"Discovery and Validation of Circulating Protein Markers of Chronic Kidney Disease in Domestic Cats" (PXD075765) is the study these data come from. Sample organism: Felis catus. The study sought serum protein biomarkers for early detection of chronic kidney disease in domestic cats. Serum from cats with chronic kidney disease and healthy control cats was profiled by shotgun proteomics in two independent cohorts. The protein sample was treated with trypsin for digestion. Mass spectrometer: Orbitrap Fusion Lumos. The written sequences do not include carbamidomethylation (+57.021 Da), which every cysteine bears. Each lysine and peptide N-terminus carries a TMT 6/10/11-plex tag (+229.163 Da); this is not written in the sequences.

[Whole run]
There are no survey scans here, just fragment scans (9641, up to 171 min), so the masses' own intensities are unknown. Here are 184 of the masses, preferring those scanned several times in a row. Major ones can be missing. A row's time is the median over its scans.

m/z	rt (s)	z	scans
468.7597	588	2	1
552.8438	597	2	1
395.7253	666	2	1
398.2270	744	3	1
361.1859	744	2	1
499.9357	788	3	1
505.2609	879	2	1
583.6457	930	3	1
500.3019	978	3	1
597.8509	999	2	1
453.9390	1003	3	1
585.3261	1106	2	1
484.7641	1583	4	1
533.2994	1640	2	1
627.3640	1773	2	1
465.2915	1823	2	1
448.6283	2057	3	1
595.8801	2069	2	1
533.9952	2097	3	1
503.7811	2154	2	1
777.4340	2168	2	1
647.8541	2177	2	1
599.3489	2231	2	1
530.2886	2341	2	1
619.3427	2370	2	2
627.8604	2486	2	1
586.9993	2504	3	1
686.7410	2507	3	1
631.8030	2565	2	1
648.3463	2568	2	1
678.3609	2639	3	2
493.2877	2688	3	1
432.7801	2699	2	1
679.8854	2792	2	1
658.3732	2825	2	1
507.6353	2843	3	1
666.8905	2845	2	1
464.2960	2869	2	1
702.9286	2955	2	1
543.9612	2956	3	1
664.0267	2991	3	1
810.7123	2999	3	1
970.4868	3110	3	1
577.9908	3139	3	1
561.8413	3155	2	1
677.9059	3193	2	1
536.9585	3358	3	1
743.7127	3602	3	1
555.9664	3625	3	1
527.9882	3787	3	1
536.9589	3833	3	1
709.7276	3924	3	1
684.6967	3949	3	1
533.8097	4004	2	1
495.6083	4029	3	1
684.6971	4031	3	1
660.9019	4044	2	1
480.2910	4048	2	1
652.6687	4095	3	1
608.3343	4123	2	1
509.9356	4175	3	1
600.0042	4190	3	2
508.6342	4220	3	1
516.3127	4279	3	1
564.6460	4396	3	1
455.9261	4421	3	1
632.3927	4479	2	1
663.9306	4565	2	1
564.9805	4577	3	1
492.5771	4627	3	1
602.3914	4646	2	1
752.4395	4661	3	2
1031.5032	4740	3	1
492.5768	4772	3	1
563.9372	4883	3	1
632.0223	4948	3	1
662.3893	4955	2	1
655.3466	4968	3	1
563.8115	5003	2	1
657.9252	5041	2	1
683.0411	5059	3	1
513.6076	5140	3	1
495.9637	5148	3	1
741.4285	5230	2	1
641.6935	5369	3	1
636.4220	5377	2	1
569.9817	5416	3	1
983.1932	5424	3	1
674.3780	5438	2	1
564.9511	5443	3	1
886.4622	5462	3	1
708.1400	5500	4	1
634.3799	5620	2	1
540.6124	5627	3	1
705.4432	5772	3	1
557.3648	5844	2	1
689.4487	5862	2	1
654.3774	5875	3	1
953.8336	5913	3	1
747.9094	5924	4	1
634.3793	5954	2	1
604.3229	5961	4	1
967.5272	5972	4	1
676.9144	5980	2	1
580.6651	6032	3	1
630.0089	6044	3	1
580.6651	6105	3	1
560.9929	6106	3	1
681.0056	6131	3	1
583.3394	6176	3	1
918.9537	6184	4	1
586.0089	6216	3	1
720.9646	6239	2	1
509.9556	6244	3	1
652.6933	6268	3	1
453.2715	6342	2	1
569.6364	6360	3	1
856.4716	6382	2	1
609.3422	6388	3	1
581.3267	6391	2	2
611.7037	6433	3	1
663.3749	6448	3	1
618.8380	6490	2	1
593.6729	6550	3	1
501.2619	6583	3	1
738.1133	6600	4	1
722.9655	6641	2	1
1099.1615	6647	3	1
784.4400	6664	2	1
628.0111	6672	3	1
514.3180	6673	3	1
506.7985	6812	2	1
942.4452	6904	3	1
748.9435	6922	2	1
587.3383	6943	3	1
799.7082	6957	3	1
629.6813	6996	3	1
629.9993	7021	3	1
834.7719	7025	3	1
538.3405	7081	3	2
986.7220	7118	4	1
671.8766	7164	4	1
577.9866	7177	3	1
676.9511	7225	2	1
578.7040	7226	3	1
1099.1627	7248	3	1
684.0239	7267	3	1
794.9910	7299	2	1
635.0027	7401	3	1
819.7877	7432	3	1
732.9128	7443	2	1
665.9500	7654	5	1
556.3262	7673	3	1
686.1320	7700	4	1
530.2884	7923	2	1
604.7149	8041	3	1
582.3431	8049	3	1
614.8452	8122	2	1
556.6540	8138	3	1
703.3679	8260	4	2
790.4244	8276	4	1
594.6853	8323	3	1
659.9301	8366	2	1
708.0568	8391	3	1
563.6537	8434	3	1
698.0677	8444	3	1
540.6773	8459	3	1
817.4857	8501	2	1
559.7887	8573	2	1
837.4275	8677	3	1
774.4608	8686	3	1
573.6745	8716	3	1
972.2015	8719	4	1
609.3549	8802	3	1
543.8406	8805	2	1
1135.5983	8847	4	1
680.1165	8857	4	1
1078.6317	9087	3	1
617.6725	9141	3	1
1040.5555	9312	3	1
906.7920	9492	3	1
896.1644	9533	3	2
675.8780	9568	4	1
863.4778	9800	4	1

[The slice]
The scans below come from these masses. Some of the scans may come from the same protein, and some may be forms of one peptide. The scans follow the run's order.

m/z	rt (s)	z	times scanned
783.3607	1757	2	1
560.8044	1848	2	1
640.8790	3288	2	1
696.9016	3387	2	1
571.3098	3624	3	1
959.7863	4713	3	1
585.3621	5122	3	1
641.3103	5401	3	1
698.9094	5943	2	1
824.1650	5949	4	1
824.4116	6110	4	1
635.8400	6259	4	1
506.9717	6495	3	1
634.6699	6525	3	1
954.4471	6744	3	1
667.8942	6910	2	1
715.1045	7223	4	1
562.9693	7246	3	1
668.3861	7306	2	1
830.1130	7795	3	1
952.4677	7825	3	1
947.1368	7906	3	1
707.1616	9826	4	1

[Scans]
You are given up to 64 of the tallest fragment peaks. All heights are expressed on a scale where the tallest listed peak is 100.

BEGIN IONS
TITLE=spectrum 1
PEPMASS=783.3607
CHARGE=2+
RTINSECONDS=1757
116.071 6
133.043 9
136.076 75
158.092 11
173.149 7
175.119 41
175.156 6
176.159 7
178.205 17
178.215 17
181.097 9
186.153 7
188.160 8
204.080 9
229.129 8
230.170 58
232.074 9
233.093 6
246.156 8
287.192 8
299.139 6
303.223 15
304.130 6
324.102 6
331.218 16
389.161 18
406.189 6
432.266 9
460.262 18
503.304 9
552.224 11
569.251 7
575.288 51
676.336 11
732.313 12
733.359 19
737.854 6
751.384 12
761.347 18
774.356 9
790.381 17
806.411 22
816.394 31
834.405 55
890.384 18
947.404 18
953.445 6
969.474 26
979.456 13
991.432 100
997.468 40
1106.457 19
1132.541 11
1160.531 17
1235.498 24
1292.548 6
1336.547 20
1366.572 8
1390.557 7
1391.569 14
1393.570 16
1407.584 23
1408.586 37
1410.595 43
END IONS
Putative peptide: TEDSATYYCAR [very strong, 99%]
Protein: IgH variable region (A0A291NGW3)
Ion assignments: 133.043 is imm(C(cam)) | 136.076 is imm(Y) | 158.092 is y1-17 | 175.119 is y1 | 204.080 is internal-CA-28 | 229.129 is y2-17 | 230.170 is intact tag | 232.074 is internal-CA | 246.156 is y2 | 303.223 is a1 | 324.102 is internal-YC | 331.218 is b1 | 389.161 is y3-17 | 406.189 is y3 | 432.266 is a2 | 460.262 is b2 | 552.224 is y4-17 | 569.251 is y4 | 575.288 is b3 | 732.313 is y5 | 733.359 is b5 | 774.356 is precursor-18^2 | 806.411 is a6 | 816.394 is b6-18 | 834.405 is b6 | 969.474 is a7 | 979.456 is b7-18 | 991.432 is y8 | 997.468 is b7 | 1106.457 is y9 | 1132.541 is a8 | 1160.531 is b8 | 1235.498 is y10

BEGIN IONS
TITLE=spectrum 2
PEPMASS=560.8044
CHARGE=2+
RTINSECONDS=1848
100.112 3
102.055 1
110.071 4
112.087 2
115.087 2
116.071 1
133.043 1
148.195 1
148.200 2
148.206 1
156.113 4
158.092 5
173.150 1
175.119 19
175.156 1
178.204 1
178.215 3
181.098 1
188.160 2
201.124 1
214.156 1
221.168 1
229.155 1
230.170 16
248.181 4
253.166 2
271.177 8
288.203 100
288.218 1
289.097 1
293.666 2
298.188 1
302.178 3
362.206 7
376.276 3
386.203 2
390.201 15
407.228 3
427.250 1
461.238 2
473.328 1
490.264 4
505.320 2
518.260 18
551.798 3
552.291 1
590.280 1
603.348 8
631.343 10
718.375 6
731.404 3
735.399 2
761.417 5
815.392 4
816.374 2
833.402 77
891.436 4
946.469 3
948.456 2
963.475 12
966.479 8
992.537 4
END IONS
Putative peptide: CQISDLR [very strong, 99%]
Protein: CN hydrolase domain-containing protein (VNN1, A0ABI7XBF9)
Ion assignments: 112.087 is imm(R-17) | 133.043 is imm(C(cam)) | 158.092 is y1-17 | 175.119 is y1 | 201.124 is internal-IS | 230.170 is intact tag | 271.177 is y2-17 | 288.203 is y2 | 293.666 is y5-17^2 | 302.178 is y5^2 | 362.206 is a1 | 386.203 is y3-17 | 390.201 is b1 | 490.264 is y4 | 518.260 is b2 | 551.798 is precursor-18^2 | 552.291 is precursor-17^2 | 603.348 is y5 | 631.343 is b3 | 718.375 is b4 | 731.404 is y6 | 815.392 is b5-18 | 816.374 is b5-17 | 833.402 is b5

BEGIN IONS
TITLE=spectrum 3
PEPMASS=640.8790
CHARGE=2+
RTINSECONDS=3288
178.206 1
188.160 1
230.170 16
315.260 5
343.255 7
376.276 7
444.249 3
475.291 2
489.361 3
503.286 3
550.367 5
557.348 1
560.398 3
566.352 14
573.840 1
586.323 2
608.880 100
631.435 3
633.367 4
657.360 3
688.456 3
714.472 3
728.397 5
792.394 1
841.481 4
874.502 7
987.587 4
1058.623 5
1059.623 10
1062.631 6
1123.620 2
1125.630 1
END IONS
Putative peptide: LCM(ox)AALK [strong, 90%]
Protein: Vitamin D-binding protein (GC, A0ABI7XRM3)
Ion assignments: 230.170 is intact tag | 315.260 is a1 | 343.255 is b1 | 376.276 is y1 | 475.291 is a2 | 489.361 is y2 | 503.286 is b2 | 560.398 is y3 | 586.323 is b3-64 | 608.880 is precursor-64^2 | 631.435 is y4 | 657.360 is b4-64 | 714.472 is y5-64 | 728.397 is b5-64 | 792.394 is b5 | 841.481 is b6-64 | 874.502 is y6-64

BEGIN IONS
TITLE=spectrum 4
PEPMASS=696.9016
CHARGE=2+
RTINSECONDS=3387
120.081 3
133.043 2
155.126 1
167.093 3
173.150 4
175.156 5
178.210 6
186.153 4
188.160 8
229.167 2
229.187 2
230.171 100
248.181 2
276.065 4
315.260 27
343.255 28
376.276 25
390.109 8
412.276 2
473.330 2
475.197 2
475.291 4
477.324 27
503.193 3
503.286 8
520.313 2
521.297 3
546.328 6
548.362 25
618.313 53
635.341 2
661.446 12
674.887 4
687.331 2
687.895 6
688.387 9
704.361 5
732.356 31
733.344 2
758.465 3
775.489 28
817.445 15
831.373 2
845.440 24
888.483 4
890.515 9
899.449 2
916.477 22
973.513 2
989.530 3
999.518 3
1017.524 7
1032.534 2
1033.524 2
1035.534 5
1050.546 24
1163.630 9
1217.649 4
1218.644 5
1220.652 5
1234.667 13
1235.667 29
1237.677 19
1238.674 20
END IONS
Putative peptide: ICDNLATK [very strong, 99%]
Protein: Vitamin D-binding protein (GC, A0ABI7XRM3)
Ion assignments: 133.043 is imm(C(cam)) | 230.171 is intact tag | 276.065 is internal-CD | 315.260 is a1 | 343.255 is b1 | 376.276 is y1 | 390.109 is internal-CDN | 475.291 is a2 | 477.324 is y2 | 503.193 is internal-CDNL | 503.286 is b2 | 548.362 is y3 | 618.313 is b3 | 661.446 is y4 | 687.895 is precursor-18^2 | 688.387 is precursor-17^2 | 704.361 is a4 | 732.356 is b4 | 758.465 is y5-17 | 775.489 is y5 | 817.445 is a5 | 845.440 is b5 | 888.483 is a6 | 890.515 is y6 | 899.449 is b6-17 | 916.477 is b6 | 989.530 is a7 | 999.518 is b7-18 | 1017.524 is b7 | 1032.534 is y7-18 | 1033.524 is y7-17 | 1050.546 is y7

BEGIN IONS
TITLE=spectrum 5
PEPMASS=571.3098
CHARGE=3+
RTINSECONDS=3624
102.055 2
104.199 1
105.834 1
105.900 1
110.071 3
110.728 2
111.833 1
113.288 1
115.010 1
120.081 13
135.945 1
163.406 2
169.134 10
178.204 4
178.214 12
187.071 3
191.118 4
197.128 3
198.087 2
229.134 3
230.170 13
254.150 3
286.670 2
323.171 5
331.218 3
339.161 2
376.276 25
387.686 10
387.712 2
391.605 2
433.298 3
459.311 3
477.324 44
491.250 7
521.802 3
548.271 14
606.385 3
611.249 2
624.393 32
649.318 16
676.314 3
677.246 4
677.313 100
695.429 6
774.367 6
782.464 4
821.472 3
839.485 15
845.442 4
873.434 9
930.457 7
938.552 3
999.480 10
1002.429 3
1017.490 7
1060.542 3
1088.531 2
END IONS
Putative peptide: TCGEPVGSAFTK [very strong, 99%]
Protein: CN hydrolase domain-containing protein (VNN1, A0ABI7XBF9)
Ion assignments: 102.055 is imm(E) | 120.081 is imm(F) | 169.134 is internal-PV-28 | 187.071 is internal-GE | 197.128 is internal-PV | 230.170 is intact tag | 254.150 is internal-PVG | 331.218 is b1 | 376.276 is y1 | 459.311 is y2-18 | 477.324 is y2 | 491.250 is b2 | 548.271 is b3 | 606.385 is y3-18 | 624.393 is y3 | 649.318 is a4 | 677.313 is b4 | 695.429 is y4 | 774.367 is b5 | 782.464 is y5 | 821.472 is y6-18 | 839.485 is y6 | 845.442 is a6 | 873.434 is b6 | 930.457 is b7 | 938.552 is y7 | 999.480 is b8-18 | 1017.490 is b8 | 1088.531 is b9

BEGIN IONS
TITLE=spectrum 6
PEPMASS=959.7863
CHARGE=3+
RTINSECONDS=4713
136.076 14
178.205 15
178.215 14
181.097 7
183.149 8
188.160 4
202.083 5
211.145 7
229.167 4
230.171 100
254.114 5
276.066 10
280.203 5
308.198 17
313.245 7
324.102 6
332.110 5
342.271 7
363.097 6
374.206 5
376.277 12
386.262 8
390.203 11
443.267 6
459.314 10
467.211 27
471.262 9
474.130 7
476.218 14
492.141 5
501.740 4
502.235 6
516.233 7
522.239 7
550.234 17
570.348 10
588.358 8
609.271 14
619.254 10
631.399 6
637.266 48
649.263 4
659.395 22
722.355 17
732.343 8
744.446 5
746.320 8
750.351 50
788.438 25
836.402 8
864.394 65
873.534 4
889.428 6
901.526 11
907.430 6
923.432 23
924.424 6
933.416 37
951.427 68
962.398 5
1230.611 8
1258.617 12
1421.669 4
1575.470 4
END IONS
Putative peptide: CCSINSPPLYCDSEIEAEM(ox)K [strong, 85%]
Protein: Vitamin D-binding protein (GC, A0ABI7XRM3)
Ion assignments: 136.076 is imm(Y) | 183.149 is internal-PL-28 | 202.083 is internal-NS | 211.145 is internal-PL | 230.171 is intact tag | 276.066 is internal-CD | 308.198 is internal-PPL | 324.102 is internal-YC | 332.110 is internal-DSE | 363.097 is internal-CDS | 374.206 is internal-PLY | 376.277 is y1 | 390.203 is b1 | 459.314 is y2-64 | 471.262 is internal-PPLY | 492.141 is internal-CDSE | 522.239 is a2 | 550.234 is b2 | 588.358 is y3-64 | 609.271 is a3 | 619.254 is b3-18 | 637.266 is b3 | 649.263 is internal-PLYCD | 659.395 is y4-64 | 722.355 is a4 | 732.343 is b4-18 | 746.320 is internal-PPLYCD | 750.351 is b4 | 788.438 is y5-64 | 836.402 is a5 | 864.394 is b5 | 901.526 is y6-64 | 923.432 is a6 | 933.416 is b6-18 | 951.427 is b6 | 1258.617 is b9 | 1421.669 is b10

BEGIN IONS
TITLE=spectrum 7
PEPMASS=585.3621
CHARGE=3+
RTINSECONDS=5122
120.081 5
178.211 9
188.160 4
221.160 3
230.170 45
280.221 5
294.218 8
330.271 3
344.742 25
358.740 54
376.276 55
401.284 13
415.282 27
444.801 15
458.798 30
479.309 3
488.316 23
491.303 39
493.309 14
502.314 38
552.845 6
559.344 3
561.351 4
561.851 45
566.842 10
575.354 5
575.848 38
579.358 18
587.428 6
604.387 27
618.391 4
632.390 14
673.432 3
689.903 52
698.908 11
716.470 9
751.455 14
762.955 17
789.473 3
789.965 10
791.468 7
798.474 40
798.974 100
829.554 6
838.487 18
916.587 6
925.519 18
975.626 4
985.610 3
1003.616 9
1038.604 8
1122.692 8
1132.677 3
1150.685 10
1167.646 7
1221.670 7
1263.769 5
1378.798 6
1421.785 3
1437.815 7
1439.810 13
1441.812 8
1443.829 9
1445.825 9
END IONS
Putative peptide: KELSSFIDK [very strong, 99%]
Protein: Vitamin D-binding protein (GC, A0ABI7XRM3)
Ion assignments: 120.081 is imm(F) | 230.170 is intact tag | 294.218 is b1^2 | 358.740 is b2^2 | 376.276 is y1 | 415.282 is b3^2 | 458.798 is b4^2 | 491.303 is y2 | 493.309 is b5-18^2 | 502.314 is b5^2 | 566.842 is b6-18^2 | 575.848 is b6^2 | 579.358 is precursor-18^3 | 587.428 is b1 | 604.387 is y3 | 632.390 is b7^2 | 689.903 is b8^2 | 716.470 is b2 | 751.455 is y4 | 829.554 is b3 | 838.487 is y5 | 916.587 is b4 | 925.519 is y6 | 975.626 is a5 | 985.610 is b5-18 | 1003.616 is b5 | 1038.604 is y7 | 1122.692 is a6 | 1132.677 is b6-18 | 1150.685 is b6 | 1167.646 is y8 | 1263.769 is b7 | 1378.798 is b8

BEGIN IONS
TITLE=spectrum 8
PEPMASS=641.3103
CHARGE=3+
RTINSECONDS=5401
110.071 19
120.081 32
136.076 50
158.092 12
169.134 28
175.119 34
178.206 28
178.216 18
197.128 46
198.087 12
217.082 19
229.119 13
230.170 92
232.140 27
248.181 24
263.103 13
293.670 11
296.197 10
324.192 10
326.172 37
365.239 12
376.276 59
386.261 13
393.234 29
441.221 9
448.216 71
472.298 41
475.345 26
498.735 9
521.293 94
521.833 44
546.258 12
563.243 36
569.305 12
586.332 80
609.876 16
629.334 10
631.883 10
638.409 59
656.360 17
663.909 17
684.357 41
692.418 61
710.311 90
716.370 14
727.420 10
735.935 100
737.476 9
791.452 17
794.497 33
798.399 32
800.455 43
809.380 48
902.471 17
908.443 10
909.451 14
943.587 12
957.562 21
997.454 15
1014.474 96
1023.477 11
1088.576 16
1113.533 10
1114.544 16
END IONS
Putative peptide: YQYNTDVVFDSEGR [very strong, 99%]
Protein: CN hydrolase domain-containing protein (VNN1, A0ABI7XBF9)
Ion assignments: 120.081 is imm(F) | 136.076 is imm(Y) | 158.092 is y1-17 | 175.119 is y1 | 230.170 is intact tag | 232.140 is y2 | 365.239 is a1 | 393.234 is b1 | 448.216 is y4 | 521.293 is b2 | 563.243 is y5 | 656.360 is a3 | 684.357 is b3 | 710.311 is y6 | 798.399 is b4 | 809.380 is y7 | 908.443 is y8 | 997.454 is b6-17 | 1014.474 is b6 | 1023.477 is y9 | 1113.533 is b7

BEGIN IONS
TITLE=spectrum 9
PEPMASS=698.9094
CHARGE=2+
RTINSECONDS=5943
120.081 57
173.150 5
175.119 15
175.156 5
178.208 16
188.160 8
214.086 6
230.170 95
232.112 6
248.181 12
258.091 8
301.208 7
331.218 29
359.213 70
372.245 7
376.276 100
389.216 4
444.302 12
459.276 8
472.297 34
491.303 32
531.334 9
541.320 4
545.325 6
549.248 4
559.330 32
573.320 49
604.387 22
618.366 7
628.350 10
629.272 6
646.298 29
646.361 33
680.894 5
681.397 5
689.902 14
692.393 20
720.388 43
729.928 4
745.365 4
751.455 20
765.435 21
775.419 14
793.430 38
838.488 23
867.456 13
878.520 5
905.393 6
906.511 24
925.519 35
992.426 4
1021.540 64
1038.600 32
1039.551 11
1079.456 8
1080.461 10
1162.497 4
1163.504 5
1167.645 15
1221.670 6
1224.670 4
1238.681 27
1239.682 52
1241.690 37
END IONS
Against scan 7, the neutral mass is about 357.26 Da lighter. The peaks in common include scan 7's y1, y2, y3, y4, y5, y6 and y7. Shifted by that mass: scan 7's b2 to 359.213 (b1 here), b3 to 472.297 (b2 here), b4 to 559.330 (b3 here), b5 to 646.361 (b4 here), b6 to 793.430 (b5 here).
Putative peptide: ELSSFIDK [very strong, 99%]
Protein: Vitamin D-binding protein (GC, A0ABI7XRM3)
Ion assignments: 120.081 is imm(F) | 230.170 is intact tag | 331.218 is a1 | 359.213 is b1 | 376.276 is y1 | 444.302 is a2 | 472.297 is b2 | 491.303 is y2 | 531.334 is a3 | 541.320 is b3-18 | 559.330 is b3 | 604.387 is y3 | 618.366 is a4 | 628.350 is b4-18 | 646.361 is b4 | 689.902 is precursor-18^2 | 751.455 is y4 | 765.435 is a5 | 775.419 is b5-18 | 793.430 is b5 | 838.488 is y5 | 878.520 is a6 | 906.511 is b6 | 925.519 is y6 | 1021.540 is b7 | 1038.600 is y7
Probable co-eluting peptide: AASNFFM(ox)SSCVPCVDR (3+), giving 175.119 is y1 | 372.245 is b2 | 389.216 is y3 | 459.276 is b3 | 549.248 is y4 | 573.320 is b4 | 646.298 is y5 | 720.388 is b5 | 745.365 is y6 | 867.456 is b6 | 905.393 is y7 | 992.426 is y8 | 1079.456 is y9

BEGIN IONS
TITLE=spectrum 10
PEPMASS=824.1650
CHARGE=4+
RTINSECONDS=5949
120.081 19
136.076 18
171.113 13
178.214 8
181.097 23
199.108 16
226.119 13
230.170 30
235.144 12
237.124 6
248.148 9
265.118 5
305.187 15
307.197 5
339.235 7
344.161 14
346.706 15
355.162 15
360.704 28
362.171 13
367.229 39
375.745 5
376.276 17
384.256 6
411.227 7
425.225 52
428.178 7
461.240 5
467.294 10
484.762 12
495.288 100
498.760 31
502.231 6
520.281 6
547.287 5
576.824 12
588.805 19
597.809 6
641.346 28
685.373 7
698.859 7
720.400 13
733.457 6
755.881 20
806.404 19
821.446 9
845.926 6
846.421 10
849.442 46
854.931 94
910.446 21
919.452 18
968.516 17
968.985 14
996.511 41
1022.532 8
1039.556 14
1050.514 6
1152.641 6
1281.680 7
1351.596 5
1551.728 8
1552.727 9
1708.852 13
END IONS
Putative peptide: HQPQEFPTYVEPTNDEICEAFRK [very strong, 99%]
Protein: Vitamin D-binding protein (GC, A0ABI7XRM3)
Ion assignments: 120.081 is imm(F) | 136.076 is imm(Y) | 171.113 is internal-PT-28 | 181.097 is internal-PT-18 | 199.108 is internal-PT | 226.119 is internal-QP | 230.170 is intact tag | 237.124 is internal-TY-28 | 248.148 is b2^2 | 265.118 is internal-TY | 339.235 is a1 | 344.161 is internal-PTY-18 | 355.162 is internal-PQE | 360.704 is b4^2 | 362.171 is internal-PTY | 367.229 is b1 | 375.745 is y4^2 | 376.276 is y1 | 425.225 is b5^2 | 428.178 is internal-PTND | 461.240 is internal-PTYV | 467.294 is a2 | 495.288 is b2 | 498.760 is b6^2 | 502.231 is internal-PQEF | 520.281 is y6^2 | 547.287 is b7^2 | 576.824 is y7^2 | 588.805 is b8-18^2 | 597.809 is b8^2 | 641.346 is y8^2 | 698.859 is y9^2 | 720.400 is b4 | 733.457 is y4-17 | 755.881 is y10^2 | 806.404 is y11^2 | 821.446 is a5 | 845.926 is y12-18^2 | 846.421 is y12-17^2 | 849.442 is b5 | 854.931 is y12^2 | 910.446 is y13-18^2 | 919.452 is y13^2 | 968.516 is a6 | 968.985 is y14^2 | 996.511 is b6 | 1022.532 is y6-17 | 1039.556 is y6 | 1050.514 is y15^2 | 1152.641 is y7 | 1281.680 is y8 | 1708.852 is y12

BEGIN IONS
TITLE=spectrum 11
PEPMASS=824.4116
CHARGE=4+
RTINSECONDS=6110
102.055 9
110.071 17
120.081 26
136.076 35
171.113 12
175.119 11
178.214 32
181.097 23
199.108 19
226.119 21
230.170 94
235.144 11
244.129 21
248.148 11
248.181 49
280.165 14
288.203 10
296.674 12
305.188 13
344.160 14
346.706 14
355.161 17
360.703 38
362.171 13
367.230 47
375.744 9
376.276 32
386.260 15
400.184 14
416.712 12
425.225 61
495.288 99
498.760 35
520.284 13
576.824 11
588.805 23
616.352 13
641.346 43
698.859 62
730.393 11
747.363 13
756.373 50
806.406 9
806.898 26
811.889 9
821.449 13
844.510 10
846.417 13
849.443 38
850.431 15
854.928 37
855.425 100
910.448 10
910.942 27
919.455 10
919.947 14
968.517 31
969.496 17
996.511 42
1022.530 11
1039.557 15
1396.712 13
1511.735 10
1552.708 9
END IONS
Against scan 10, this peptide measures about 0.99 Da heavier. The peaks in common include that scan's b6^2, y1, y4^2, y6, y6^2, y7^2, y8^2 and y9^2. Moved by the same mass, divided by the ion's charge: that scan's y10^2 to 756.373, y11^2 to 806.898, y12^2 to 855.425, y13^2 to 919.947.
Putative peptide: HQPQEFPTYVEPTN(deam)DEICEAFRK [very strong, 99%]
Protein: Vitamin D-binding protein (GC, A0ABI7XRM3)
Ion assignments: 102.055 is imm(E) | 110.071 is imm(H) | 120.081 is imm(F) | 136.076 is imm(Y) | 171.113 is internal-PT-28 | 181.097 is internal-PT-18 | 199.108 is internal-PT | 226.119 is internal-QP | 230.170 is intact tag | 248.148 is b2^2 | 296.674 is b3^2 | 344.160 is internal-PTY-18 | 355.161 is internal-PQE | 360.703 is b4^2 | 362.171 is internal-PTY | 367.230 is b1 | 375.744 is y4^2 | 376.276 is y1 | 416.712 is b5-17^2 | 425.225 is b5^2 | 495.288 is b2 | 498.760 is b6^2 | 520.284 is y6^2 | 576.824 is y7^2 | 588.805 is b8-18^2 | 641.346 is y8^2 | 698.859 is y9^2 | 747.363 is y10-18^2 | 756.373 is y10^2 | 806.898 is y11^2 | 821.449 is a5 | 846.417 is y12-18^2 | 849.443 is b5 | 855.425 is y12^2 | 910.942 is y13-18^2 | 919.947 is y13^2 | 968.517 is a6 | 996.511 is b6 | 1022.530 is y6-17 | 1039.557 is y6 | 1396.712 is y9 | 1511.735 is y10

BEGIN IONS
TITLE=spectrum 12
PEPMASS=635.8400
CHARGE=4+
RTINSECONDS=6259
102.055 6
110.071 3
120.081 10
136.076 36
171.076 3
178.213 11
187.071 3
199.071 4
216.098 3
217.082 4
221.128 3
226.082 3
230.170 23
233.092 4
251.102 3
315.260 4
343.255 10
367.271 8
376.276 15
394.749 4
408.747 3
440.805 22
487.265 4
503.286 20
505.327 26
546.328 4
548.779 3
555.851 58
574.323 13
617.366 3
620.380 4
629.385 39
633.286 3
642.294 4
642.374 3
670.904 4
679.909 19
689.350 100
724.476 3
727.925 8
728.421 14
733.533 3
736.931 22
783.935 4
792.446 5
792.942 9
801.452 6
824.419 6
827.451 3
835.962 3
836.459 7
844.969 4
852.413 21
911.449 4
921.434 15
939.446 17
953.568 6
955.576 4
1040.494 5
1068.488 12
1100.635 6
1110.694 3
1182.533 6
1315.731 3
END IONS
Putative peptide: LCADYSENTFTEFKK [very strong, 99%]
Protein: Vitamin D-binding protein (GC, A0ABI7XRM3)
Ion assignments: 102.055 is imm(E) | 120.081 is imm(F) | 136.076 is imm(Y) | 187.071 is internal-AD | 199.071 is internal-SE-18 | 216.098 is internal-NT | 217.082 is internal-SE | 230.170 is intact tag | 233.092 is internal-YS-18 | 251.102 is internal-YS | 315.260 is a1 | 343.255 is b1 | 367.271 is y2^2 | 376.276 is y1 | 440.805 is y3^2 | 503.286 is b2 | 505.327 is y4^2 | 546.328 is a3 | 555.851 is y5^2 | 574.323 is b3 | 620.380 is y6-18^2 | 629.385 is y6^2 | 670.904 is y7-18^2 | 679.909 is y7^2 | 689.350 is b4 | 727.925 is y8-18^2 | 728.421 is y8-17^2 | 733.533 is y2 | 736.931 is y8^2 | 792.446 is y9-18^2 | 792.942 is y9-17^2 | 801.452 is y9^2 | 824.419 is a5 | 835.962 is y10-18^2 | 836.459 is y10-17^2 | 844.969 is y10^2 | 852.413 is b5 | 911.449 is a6 | 921.434 is b6-18 | 939.446 is b6 | 1040.494 is a7 | 1068.488 is b7 | 1110.694 is y5 | 1182.533 is b8

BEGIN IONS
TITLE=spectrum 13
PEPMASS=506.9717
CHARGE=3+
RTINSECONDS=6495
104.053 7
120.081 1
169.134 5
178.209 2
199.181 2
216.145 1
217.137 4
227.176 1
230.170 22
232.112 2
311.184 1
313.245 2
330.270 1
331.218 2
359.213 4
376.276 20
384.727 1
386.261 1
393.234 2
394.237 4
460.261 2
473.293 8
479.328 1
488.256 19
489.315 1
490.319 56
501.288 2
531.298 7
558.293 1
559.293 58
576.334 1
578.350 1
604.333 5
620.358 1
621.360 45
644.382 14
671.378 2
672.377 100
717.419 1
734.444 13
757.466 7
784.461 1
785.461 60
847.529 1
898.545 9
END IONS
Putative peptide: EEALLLMNK [very strong, 99%]
Protein: CN hydrolase domain-containing protein (VNN1, A0ABI7XBF9)
Ion assignments: 104.053 is imm(M) | 199.181 is internal-LL-28 | 227.176 is internal-LL | 230.170 is intact tag | 311.184 is y3^2 | 331.218 is a1 | 359.213 is b1 | 376.276 is y1 | 460.261 is a2 | 473.293 is y2-17 | 488.256 is b2 | 490.319 is y2 | 531.298 is a3 | 559.293 is b3 | 604.333 is y3-17 | 621.360 is y3 | 644.382 is a4 | 672.377 is b4 | 717.419 is y4-17 | 734.444 is y4 | 757.466 is a5 | 785.461 is b5 | 847.529 is y5 | 898.545 is b6

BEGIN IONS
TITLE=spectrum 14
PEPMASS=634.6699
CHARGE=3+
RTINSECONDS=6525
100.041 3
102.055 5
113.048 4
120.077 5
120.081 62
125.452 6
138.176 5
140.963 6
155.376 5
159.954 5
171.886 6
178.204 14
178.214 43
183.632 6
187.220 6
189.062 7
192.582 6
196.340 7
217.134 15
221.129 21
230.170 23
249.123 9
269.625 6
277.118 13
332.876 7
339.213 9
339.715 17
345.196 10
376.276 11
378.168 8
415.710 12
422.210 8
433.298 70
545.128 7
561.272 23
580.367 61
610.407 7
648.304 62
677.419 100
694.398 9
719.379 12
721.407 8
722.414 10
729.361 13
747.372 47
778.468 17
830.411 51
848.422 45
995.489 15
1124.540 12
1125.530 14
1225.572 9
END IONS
Putative peptide: DSESVTFETPFGK [very strong, 99%]
Protein: CN hydrolase domain-containing protein (VNN1, A0ABI7XBF9)
Ion assignments: 102.055 is imm(E) | 120.081 is imm(F) | 221.129 is internal-TF-28 | 230.170 is intact tag | 249.123 is internal-TF | 277.118 is internal-FE | 339.213 is y4^2 | 345.196 is b1 | 376.276 is y1 | 378.168 is internal-TFE | 433.298 is y2 | 561.272 is b3 | 580.367 is y3 | 648.304 is b4 | 677.419 is y4 | 719.379 is a5 | 729.361 is b5-18 | 747.372 is b5 | 778.468 is y5 | 830.411 is b6-18 | 848.422 is b6 | 995.489 is b7 | 1124.540 is b8 | 1225.572 is b9

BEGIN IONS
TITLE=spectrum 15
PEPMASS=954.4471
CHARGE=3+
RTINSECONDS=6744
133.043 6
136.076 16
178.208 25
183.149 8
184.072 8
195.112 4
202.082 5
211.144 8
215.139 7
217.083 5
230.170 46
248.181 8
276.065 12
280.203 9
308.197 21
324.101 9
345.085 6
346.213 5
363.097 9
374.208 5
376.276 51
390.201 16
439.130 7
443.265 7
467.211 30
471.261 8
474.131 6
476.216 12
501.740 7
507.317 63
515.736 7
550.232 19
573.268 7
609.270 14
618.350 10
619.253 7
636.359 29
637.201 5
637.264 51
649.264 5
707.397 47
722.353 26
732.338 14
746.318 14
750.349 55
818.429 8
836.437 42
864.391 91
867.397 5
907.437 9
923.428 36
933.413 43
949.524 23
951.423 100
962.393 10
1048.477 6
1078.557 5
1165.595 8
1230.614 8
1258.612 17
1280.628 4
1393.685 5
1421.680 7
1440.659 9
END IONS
Against scan 6, the neutral mass is about 16.02 Da lighter. Shared peaks include that scan's b2, b3, b4, b5, b6, b9, b10 and y1.
Putative peptide: CCSINSPPLYCDSEIEAEMK [very strong, 99%]
Protein: Vitamin D-binding protein (GC, A0ABI7XRM3)
Ion assignments: 133.043 is imm(C(cam)) | 136.076 is imm(Y) | 183.149 is internal-PL-28 | 184.072 is internal-NS-18 | 195.112 is internal-PP | 202.082 is internal-NS | 211.144 is internal-PL | 217.083 is internal-SE | 230.170 is intact tag | 276.065 is internal-CD | 308.197 is internal-PPL | 324.101 is internal-YC | 345.085 is internal-CDS-18 | 363.097 is internal-CDS | 374.208 is internal-PLY | 376.276 is y1 | 390.201 is b1 | 439.130 is internal-YCD | 471.261 is internal-PPLY | 507.317 is y2 | 550.232 is b2 | 609.270 is a3 | 618.350 is y3-18 | 619.253 is b3-18 | 636.359 is y3 | 637.264 is b3 | 649.264 is internal-PLYCD | 707.397 is y4 | 722.353 is a4 | 732.338 is b4-18 | 746.318 is internal-PPLYCD | 750.349 is b4 | 818.429 is y5-18 | 836.437 is y5 | 864.391 is b5 | 907.437 is y13^2 | 923.428 is a6 | 933.413 is b6-18 | 949.524 is y6 | 951.423 is b6 | 1048.477 is b7 | 1078.557 is y7 | 1165.595 is y8 | 1230.614 is a9 | 1258.612 is b9 | 1280.628 is y9 | 1393.685 is a10 | 1421.680 is b10 | 1440.659 is y10

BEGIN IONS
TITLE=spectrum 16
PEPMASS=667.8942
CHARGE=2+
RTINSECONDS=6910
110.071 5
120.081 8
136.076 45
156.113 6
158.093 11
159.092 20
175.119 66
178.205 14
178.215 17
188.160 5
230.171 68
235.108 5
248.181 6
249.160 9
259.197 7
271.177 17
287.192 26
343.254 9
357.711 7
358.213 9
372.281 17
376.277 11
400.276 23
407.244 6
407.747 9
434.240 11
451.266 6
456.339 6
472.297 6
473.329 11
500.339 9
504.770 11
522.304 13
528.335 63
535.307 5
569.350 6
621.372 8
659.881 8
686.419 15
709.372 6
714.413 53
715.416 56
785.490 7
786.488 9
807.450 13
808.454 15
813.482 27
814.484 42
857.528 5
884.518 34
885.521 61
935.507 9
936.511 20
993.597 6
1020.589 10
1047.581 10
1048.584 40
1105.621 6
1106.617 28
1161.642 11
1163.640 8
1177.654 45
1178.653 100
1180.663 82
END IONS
Putative peptide: GLQWVAYIR [very strong, 99%]
Protein: IgH variable region (A0A291NGW3)
Ion assignments: 136.076 is imm(Y) | 158.093 is y1-17 | 159.092 is imm(W) | 175.119 is y1 | 230.171 is intact tag | 235.108 is internal-AY | 259.197 is a1 | 271.177 is y2-17 | 287.192 is b1 | 372.281 is a2 | 400.276 is b2 | 434.240 is y3-17 | 451.266 is y3 | 500.339 is a3 | 522.304 is y4 | 528.335 is b3 | 621.372 is y5 | 686.419 is a4 | 714.413 is b4 | 785.490 is a5 | 807.450 is y6 | 813.482 is b5 | 884.518 is b6 | 935.507 is y7 | 1047.581 is b7 | 1048.584 is y8

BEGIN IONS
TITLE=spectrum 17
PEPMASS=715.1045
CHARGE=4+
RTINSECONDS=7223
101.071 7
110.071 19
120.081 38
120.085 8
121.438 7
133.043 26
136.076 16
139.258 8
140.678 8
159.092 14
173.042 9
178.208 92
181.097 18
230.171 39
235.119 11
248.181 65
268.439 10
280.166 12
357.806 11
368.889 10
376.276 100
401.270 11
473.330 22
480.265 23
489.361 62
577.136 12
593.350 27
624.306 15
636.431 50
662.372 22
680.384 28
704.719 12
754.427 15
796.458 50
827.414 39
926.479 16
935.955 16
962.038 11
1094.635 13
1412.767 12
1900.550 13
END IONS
Putative peptide: SYLSM(ox)VGSCCTSPSPTVCFLK isolated at M+2 [strong, 90%]
Protein: Vitamin D-binding protein (GC, A0ABI7XRM3)
Ion assignments: 120.081 is imm(F) | 133.043 is imm(C(cam)) | 136.076 is imm(Y) | 230.171 is intact tag | 376.276 is y1 | 480.265 is b2 | 489.361 is y2 | 593.350 is b3 | 636.431 is y3 | 662.372 is b4-18 | 680.384 is b4 | 796.458 is y4 | 827.414 is b5 | 926.479 is b6

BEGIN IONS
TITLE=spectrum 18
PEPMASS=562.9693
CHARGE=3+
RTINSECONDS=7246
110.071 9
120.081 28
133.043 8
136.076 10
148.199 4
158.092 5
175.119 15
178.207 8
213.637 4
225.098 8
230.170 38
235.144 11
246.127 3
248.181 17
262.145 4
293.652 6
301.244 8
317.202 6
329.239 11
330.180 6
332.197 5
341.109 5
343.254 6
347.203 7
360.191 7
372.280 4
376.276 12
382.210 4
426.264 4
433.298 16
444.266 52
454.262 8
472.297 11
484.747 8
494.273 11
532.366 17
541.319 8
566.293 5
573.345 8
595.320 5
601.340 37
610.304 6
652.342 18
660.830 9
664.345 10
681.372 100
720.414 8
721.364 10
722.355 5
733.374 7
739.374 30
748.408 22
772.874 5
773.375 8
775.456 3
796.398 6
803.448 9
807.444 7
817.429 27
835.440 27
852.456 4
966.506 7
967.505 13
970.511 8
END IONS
Putative peptide: LEEFSLSGTFATR [very strong, 99%]
Protein: CN hydrolase domain-containing protein (VNN1, A0ABI7XBF9)
Ion assignments: 120.081 is imm(F) | 158.092 is y1-17 | 175.119 is y1 | 230.170 is intact tag | 330.180 is y3-17 | 343.254 is b1 | 347.203 is y3 | 472.297 is b2 | 494.273 is y4 | 573.345 is a3 | 595.320 is y5 | 601.340 is b3 | 652.342 is y6 | 720.414 is a4 | 721.364 is y7-18 | 739.374 is y7 | 748.408 is b4 | 807.444 is a5 | 817.429 is b5-18 | 835.440 is b5 | 852.456 is y8

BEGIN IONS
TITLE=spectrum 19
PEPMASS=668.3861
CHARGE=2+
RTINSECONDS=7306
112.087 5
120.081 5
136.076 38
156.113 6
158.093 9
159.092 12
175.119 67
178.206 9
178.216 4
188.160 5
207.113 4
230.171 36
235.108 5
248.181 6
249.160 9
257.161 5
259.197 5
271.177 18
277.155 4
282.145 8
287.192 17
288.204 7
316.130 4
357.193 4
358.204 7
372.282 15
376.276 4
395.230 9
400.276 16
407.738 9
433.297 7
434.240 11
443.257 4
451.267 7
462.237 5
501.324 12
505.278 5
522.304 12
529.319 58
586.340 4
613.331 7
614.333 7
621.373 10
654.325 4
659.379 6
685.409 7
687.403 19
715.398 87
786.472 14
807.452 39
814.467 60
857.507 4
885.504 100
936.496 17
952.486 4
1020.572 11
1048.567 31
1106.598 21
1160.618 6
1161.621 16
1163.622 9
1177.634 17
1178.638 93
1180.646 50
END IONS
Against scan 16, this peptide measures about 0.98 Da heavier. The peaks in common include that scan's b1, b2, y1, y3, y4, y5 and y6. Moved by the same mass: scan 16's b3 to 529.319, b4 to 715.398, b5 to 814.467, b6 to 885.504, b7 to 1048.567.
Putative peptide: GLQ(deam)WVAYIR [very strong, 99%]
Protein: IgH variable region (A0A291NGW3)
Ion assignments: 112.087 is imm(R-17) | 136.076 is imm(Y) | 158.093 is y1-17 | 159.092 is imm(W) | 175.119 is y1 | 207.113 is internal-AY-28 | 230.171 is intact tag | 235.108 is internal-AY | 249.160 is internal-YI-28 | 259.197 is a1 | 271.177 is y2-17 | 277.155 is internal-YI | 287.192 is b1 | 288.204 is y2 | 316.130 is internal-Q(deam)W | 357.193 is internal-WVA | 372.282 is a2 | 400.276 is b2 | 434.240 is y3-17 | 451.267 is y3 | 501.324 is a3 | 505.278 is y4-17 | 522.304 is y4 | 529.319 is b3 | 621.373 is y5 | 659.379 is precursor-18^2 | 687.403 is a4 | 715.398 is b4 | 786.472 is a5 | 807.452 is y6 | 814.467 is b5 | 857.507 is a6 | 885.504 is b6 | 936.496 is y7 | 1020.572 is a7 | 1048.567 is b7

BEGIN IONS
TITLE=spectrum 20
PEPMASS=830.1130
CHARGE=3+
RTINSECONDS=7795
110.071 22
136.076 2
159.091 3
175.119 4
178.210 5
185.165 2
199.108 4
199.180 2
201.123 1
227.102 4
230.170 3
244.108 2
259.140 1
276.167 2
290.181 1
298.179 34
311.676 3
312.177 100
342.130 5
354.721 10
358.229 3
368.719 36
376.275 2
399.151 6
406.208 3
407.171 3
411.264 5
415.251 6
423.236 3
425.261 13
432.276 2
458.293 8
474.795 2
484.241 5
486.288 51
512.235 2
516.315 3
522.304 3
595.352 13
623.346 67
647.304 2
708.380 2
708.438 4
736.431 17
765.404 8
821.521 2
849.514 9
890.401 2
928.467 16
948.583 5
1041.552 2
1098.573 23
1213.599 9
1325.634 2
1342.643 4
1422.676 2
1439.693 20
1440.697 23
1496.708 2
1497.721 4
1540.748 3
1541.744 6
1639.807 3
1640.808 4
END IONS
Putative peptide: QGAHIIVTPEDGIYGWVFTR [very strong, 99%]
Protein: CN hydrolase domain-containing protein (VNN1, A0ABI7XBF9)
Ion assignments: 110.071 is imm(H) | 136.076 is imm(Y) | 159.091 is imm(W) | 175.119 is y1 | 199.108 is internal-TP | 201.123 is internal-VT | 227.102 is internal-PE | 230.170 is intact tag | 244.108 is internal-GW | 259.140 is y2-17 | 276.167 is y2 | 312.177 is b4^2 | 342.130 is internal-PED | 358.229 is b1 | 368.719 is b5^2 | 399.151 is internal-PEDG | 406.208 is y3-17 | 407.171 is internal-YGW | 411.264 is internal-IVTP | 415.251 is b2 | 423.236 is y3 | 425.261 is b6^2 | 458.293 is a3 | 474.795 is b7^2 | 486.288 is b3 | 512.235 is internal-PEDGI | 516.315 is b8-18^2 | 522.304 is y4 | 595.352 is a4 | 623.346 is b4 | 708.380 is y5 | 708.438 is a5 | 736.431 is b5 | 765.404 is y6 | 821.521 is a6 | 849.514 is b6 | 928.467 is y7 | 948.583 is b7 | 1041.552 is y8 | 1098.573 is y9 | 1213.599 is y10 | 1342.643 is y11 | 1422.676 is y12-17 | 1439.693 is y12 | 1440.697 is y12 iso1 | 1540.748 is y13 | 1541.744 is y13 iso1 | 1639.807 is y14 | 1640.808 is y14 iso1

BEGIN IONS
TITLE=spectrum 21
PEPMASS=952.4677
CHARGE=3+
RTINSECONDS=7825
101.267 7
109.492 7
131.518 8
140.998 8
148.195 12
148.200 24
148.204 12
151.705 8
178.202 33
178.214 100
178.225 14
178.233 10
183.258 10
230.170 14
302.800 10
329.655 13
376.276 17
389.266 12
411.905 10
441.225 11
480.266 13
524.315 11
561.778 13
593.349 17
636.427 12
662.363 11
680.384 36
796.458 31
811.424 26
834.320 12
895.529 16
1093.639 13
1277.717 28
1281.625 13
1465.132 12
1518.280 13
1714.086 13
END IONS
Putative peptide: SYLSM(ox)VGSCCTSPSPTVCFLK [strong, 90%]
Protein: Vitamin D-binding protein (GC, A0ABI7XRM3)
Ion assignments: 230.170 is intact tag | 376.276 is y1 | 480.266 is b2 | 593.349 is b3 | 636.427 is y3 | 662.363 is b4-18 | 680.384 is b4 | 796.458 is y4 | 895.529 is y5 | 1093.639 is y7 | 1277.717 is y9

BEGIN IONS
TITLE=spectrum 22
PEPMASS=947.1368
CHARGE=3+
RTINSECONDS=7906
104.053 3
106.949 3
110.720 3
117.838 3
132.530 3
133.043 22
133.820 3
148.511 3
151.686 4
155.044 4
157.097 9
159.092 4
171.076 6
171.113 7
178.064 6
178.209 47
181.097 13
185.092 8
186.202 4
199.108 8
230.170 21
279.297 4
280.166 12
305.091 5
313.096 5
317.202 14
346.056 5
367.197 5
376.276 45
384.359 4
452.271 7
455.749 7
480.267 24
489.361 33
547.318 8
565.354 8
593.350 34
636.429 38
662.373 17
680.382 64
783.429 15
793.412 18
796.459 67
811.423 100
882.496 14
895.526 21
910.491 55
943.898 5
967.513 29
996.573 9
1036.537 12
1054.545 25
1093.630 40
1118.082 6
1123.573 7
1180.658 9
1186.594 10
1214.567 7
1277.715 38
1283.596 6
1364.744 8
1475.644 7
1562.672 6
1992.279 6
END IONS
Compared with scan 21, the neutral mass is about 15.99 Da lighter. Shared peaks include that scan's b3, b4, y1, y3, y4, y5, y7 and y9.
Putative peptide: SYLSMVGSCCTSPSPTVCFLK [very strong, 99%]
Protein: Vitamin D-binding protein (GC, A0ABI7XRM3)
Ion assignments: 104.053 is imm(M) | 133.043 is imm(C(cam)) | 157.097 is internal-VG | 171.113 is internal-PT-28 | 181.097 is internal-PT-18 | 185.092 is internal-SP | 199.108 is internal-PT | 230.170 is intact tag | 305.091 is internal-GSC | 317.202 is b1 | 376.276 is y1 | 452.271 is a2 | 480.267 is b2 | 489.361 is y2 | 547.318 is y7^2 | 565.354 is a3 | 593.350 is b3 | 636.429 is y3 | 662.373 is b4-18 | 680.382 is b4 | 783.429 is a5 | 793.412 is b5-18 | 796.459 is y4 | 811.423 is b5 | 882.496 is a6 | 895.526 is y5 | 910.491 is b6 | 967.513 is b7 | 996.573 is y6 | 1036.537 is b8-18 | 1054.545 is b8 | 1093.630 is y7 | 1180.658 is y8 | 1214.567 is b9 | 1277.715 is y9 | 1364.744 is y10 | 1475.644 is b11 | 1562.672 is b12

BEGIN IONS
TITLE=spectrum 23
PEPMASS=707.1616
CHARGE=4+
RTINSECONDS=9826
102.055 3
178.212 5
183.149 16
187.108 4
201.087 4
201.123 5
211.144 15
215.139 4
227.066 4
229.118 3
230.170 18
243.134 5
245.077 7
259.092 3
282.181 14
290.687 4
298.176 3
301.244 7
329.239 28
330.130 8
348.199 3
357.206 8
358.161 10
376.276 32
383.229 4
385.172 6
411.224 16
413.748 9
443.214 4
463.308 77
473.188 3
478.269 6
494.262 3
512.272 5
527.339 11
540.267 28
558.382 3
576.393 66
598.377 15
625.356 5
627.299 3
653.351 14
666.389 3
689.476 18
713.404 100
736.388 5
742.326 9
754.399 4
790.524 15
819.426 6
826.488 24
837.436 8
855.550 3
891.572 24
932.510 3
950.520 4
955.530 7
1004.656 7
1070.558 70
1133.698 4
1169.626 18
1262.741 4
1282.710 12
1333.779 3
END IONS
Putative peptide: VPTADLEDVLPLAEEITTILSK [very strong, 99%]
Protein: Vitamin D-binding protein (GC, A0ABI7XRM3)
Ion assignments: 102.055 is imm(E) | 183.149 is internal-LP-28 | 201.087 is internal-AE | 201.123 is internal-LS | 211.144 is internal-LP | 215.139 is internal-IT | 227.066 is internal-ED-18 | 229.118 is internal-DL | 230.170 is intact tag | 243.134 is internal-LE | 245.077 is internal-ED | 259.092 is internal-EE | 282.181 is internal-PLA | 301.244 is a1 | 329.239 is b1 | 330.130 is internal-AEE | 358.161 is internal-DLE | 376.276 is y1 | 385.172 is internal-PTAD | 411.224 is internal-PLAE | 443.214 is internal-LAEE | 463.308 is y2 | 473.188 is internal-DLED | 527.339 is b3 | 540.267 is internal-PLAEE | 558.382 is y3-18 | 576.393 is y3 | 598.377 is b4 | 627.299 is internal-PTADLE | 653.351 is internal-PLAEEI | 689.476 is y4 | 713.404 is b5 | 790.524 is y5 | 826.488 is b6 | 891.572 is y6 | 955.530 is b7 | 1004.656 is y7 | 1070.558 is b8 | 1133.698 is y8 | 1169.626 is b9 | 1262.741 is y9 | 1282.710 is b10 | 1333.779 is y10

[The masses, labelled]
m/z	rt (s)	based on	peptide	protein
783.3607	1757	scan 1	TEDSATYYCAR	IgH variable region (A0A291NGW3)
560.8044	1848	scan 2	CQISDLR	VNN1
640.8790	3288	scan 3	LCM(ox)AALK	Vitamin D-binding protein (A0ABI7XRM3)
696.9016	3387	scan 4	ICDNLATK	Vitamin D-binding protein (A0ABI7XRM3)
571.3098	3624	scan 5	TCGEPVGSAFTK	VNN1
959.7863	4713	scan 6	CCSINSPPLYCDSEIEAEM(ox)K	Vitamin D-binding protein (A0ABI7XRM3)
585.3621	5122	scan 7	KELSSFIDK	Vitamin D-binding protein (A0ABI7XRM3)
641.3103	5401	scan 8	YQYNTDVVFDSEGR	VNN1
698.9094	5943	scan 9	ELSSFIDK	Vitamin D-binding protein (A0ABI7XRM3)
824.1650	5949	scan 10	HQPQEFPTYVEPTNDEICEAFRK	Vitamin D-binding protein (A0ABI7XRM3)
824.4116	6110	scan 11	HQPQEFPTYVEPTN(deam)DEICEAFRK	Vitamin D-binding protein (A0ABI7XRM3)
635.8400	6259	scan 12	LCADYSENTFTEFKK	Vitamin D-binding protein (A0ABI7XRM3)
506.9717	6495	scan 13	EEALLLMNK	VNN1
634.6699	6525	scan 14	DSESVTFETPFGK	VNN1
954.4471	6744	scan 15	CCSINSPPLYCDSEIEAEMK	Vitamin D-binding protein (A0ABI7XRM3)
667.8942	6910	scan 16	GLQWVAYIR	IgH variable region (A0A291NGW3)
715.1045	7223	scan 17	SYLSM(ox)VGSCCTSPSPTVCFLK isolated at M+2	Vitamin D-binding protein (A0ABI7XRM3)
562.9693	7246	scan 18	LEEFSLSGTFATR	VNN1
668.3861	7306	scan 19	GLQ(deam)WVAYIR	IgH variable region (A0A291NGW3)
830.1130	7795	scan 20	QGAHIIVTPEDGIYGWVFTR	VNN1
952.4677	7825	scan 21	SYLSM(ox)VGSCCTSPSPTVCFLK	Vitamin D-binding protein (A0ABI7XRM3)
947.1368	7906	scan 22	SYLSMVGSCCTSPSPTVCFLK	Vitamin D-binding protein (A0ABI7XRM3)
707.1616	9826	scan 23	VPTADLEDVLPLAEEITTILSK	Vitamin D-binding protein (A0ABI7XRM3)

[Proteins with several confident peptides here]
- Scans 1, 16 and 19: 2 peptides of IgH variable region (A0A291NGW3). These scans cover residues 63-71 and 107-117 of its 171 residues.
- Scans 2, 5, 8, 13, 14, 18 and 20: 7 peptides of CN hydrolase domain-containing protein (VNN1, A0ABI7XBF9). These scans cover residues 85-93, 108-127, 196-209, 231-243 and 445-476 of its 538 residues.
- Scans 3, 4, 6, 7, 9, 10, 11, 12, 15, 17, 21, 22 and 23: 9 peptides of Vitamin D-binding protein (GC, A0ABI7XRM3). These scans cover residues 121-150, 181-201, 243-264, 285-292, 394-402, 406-420 and 452-471 of its 474 residues.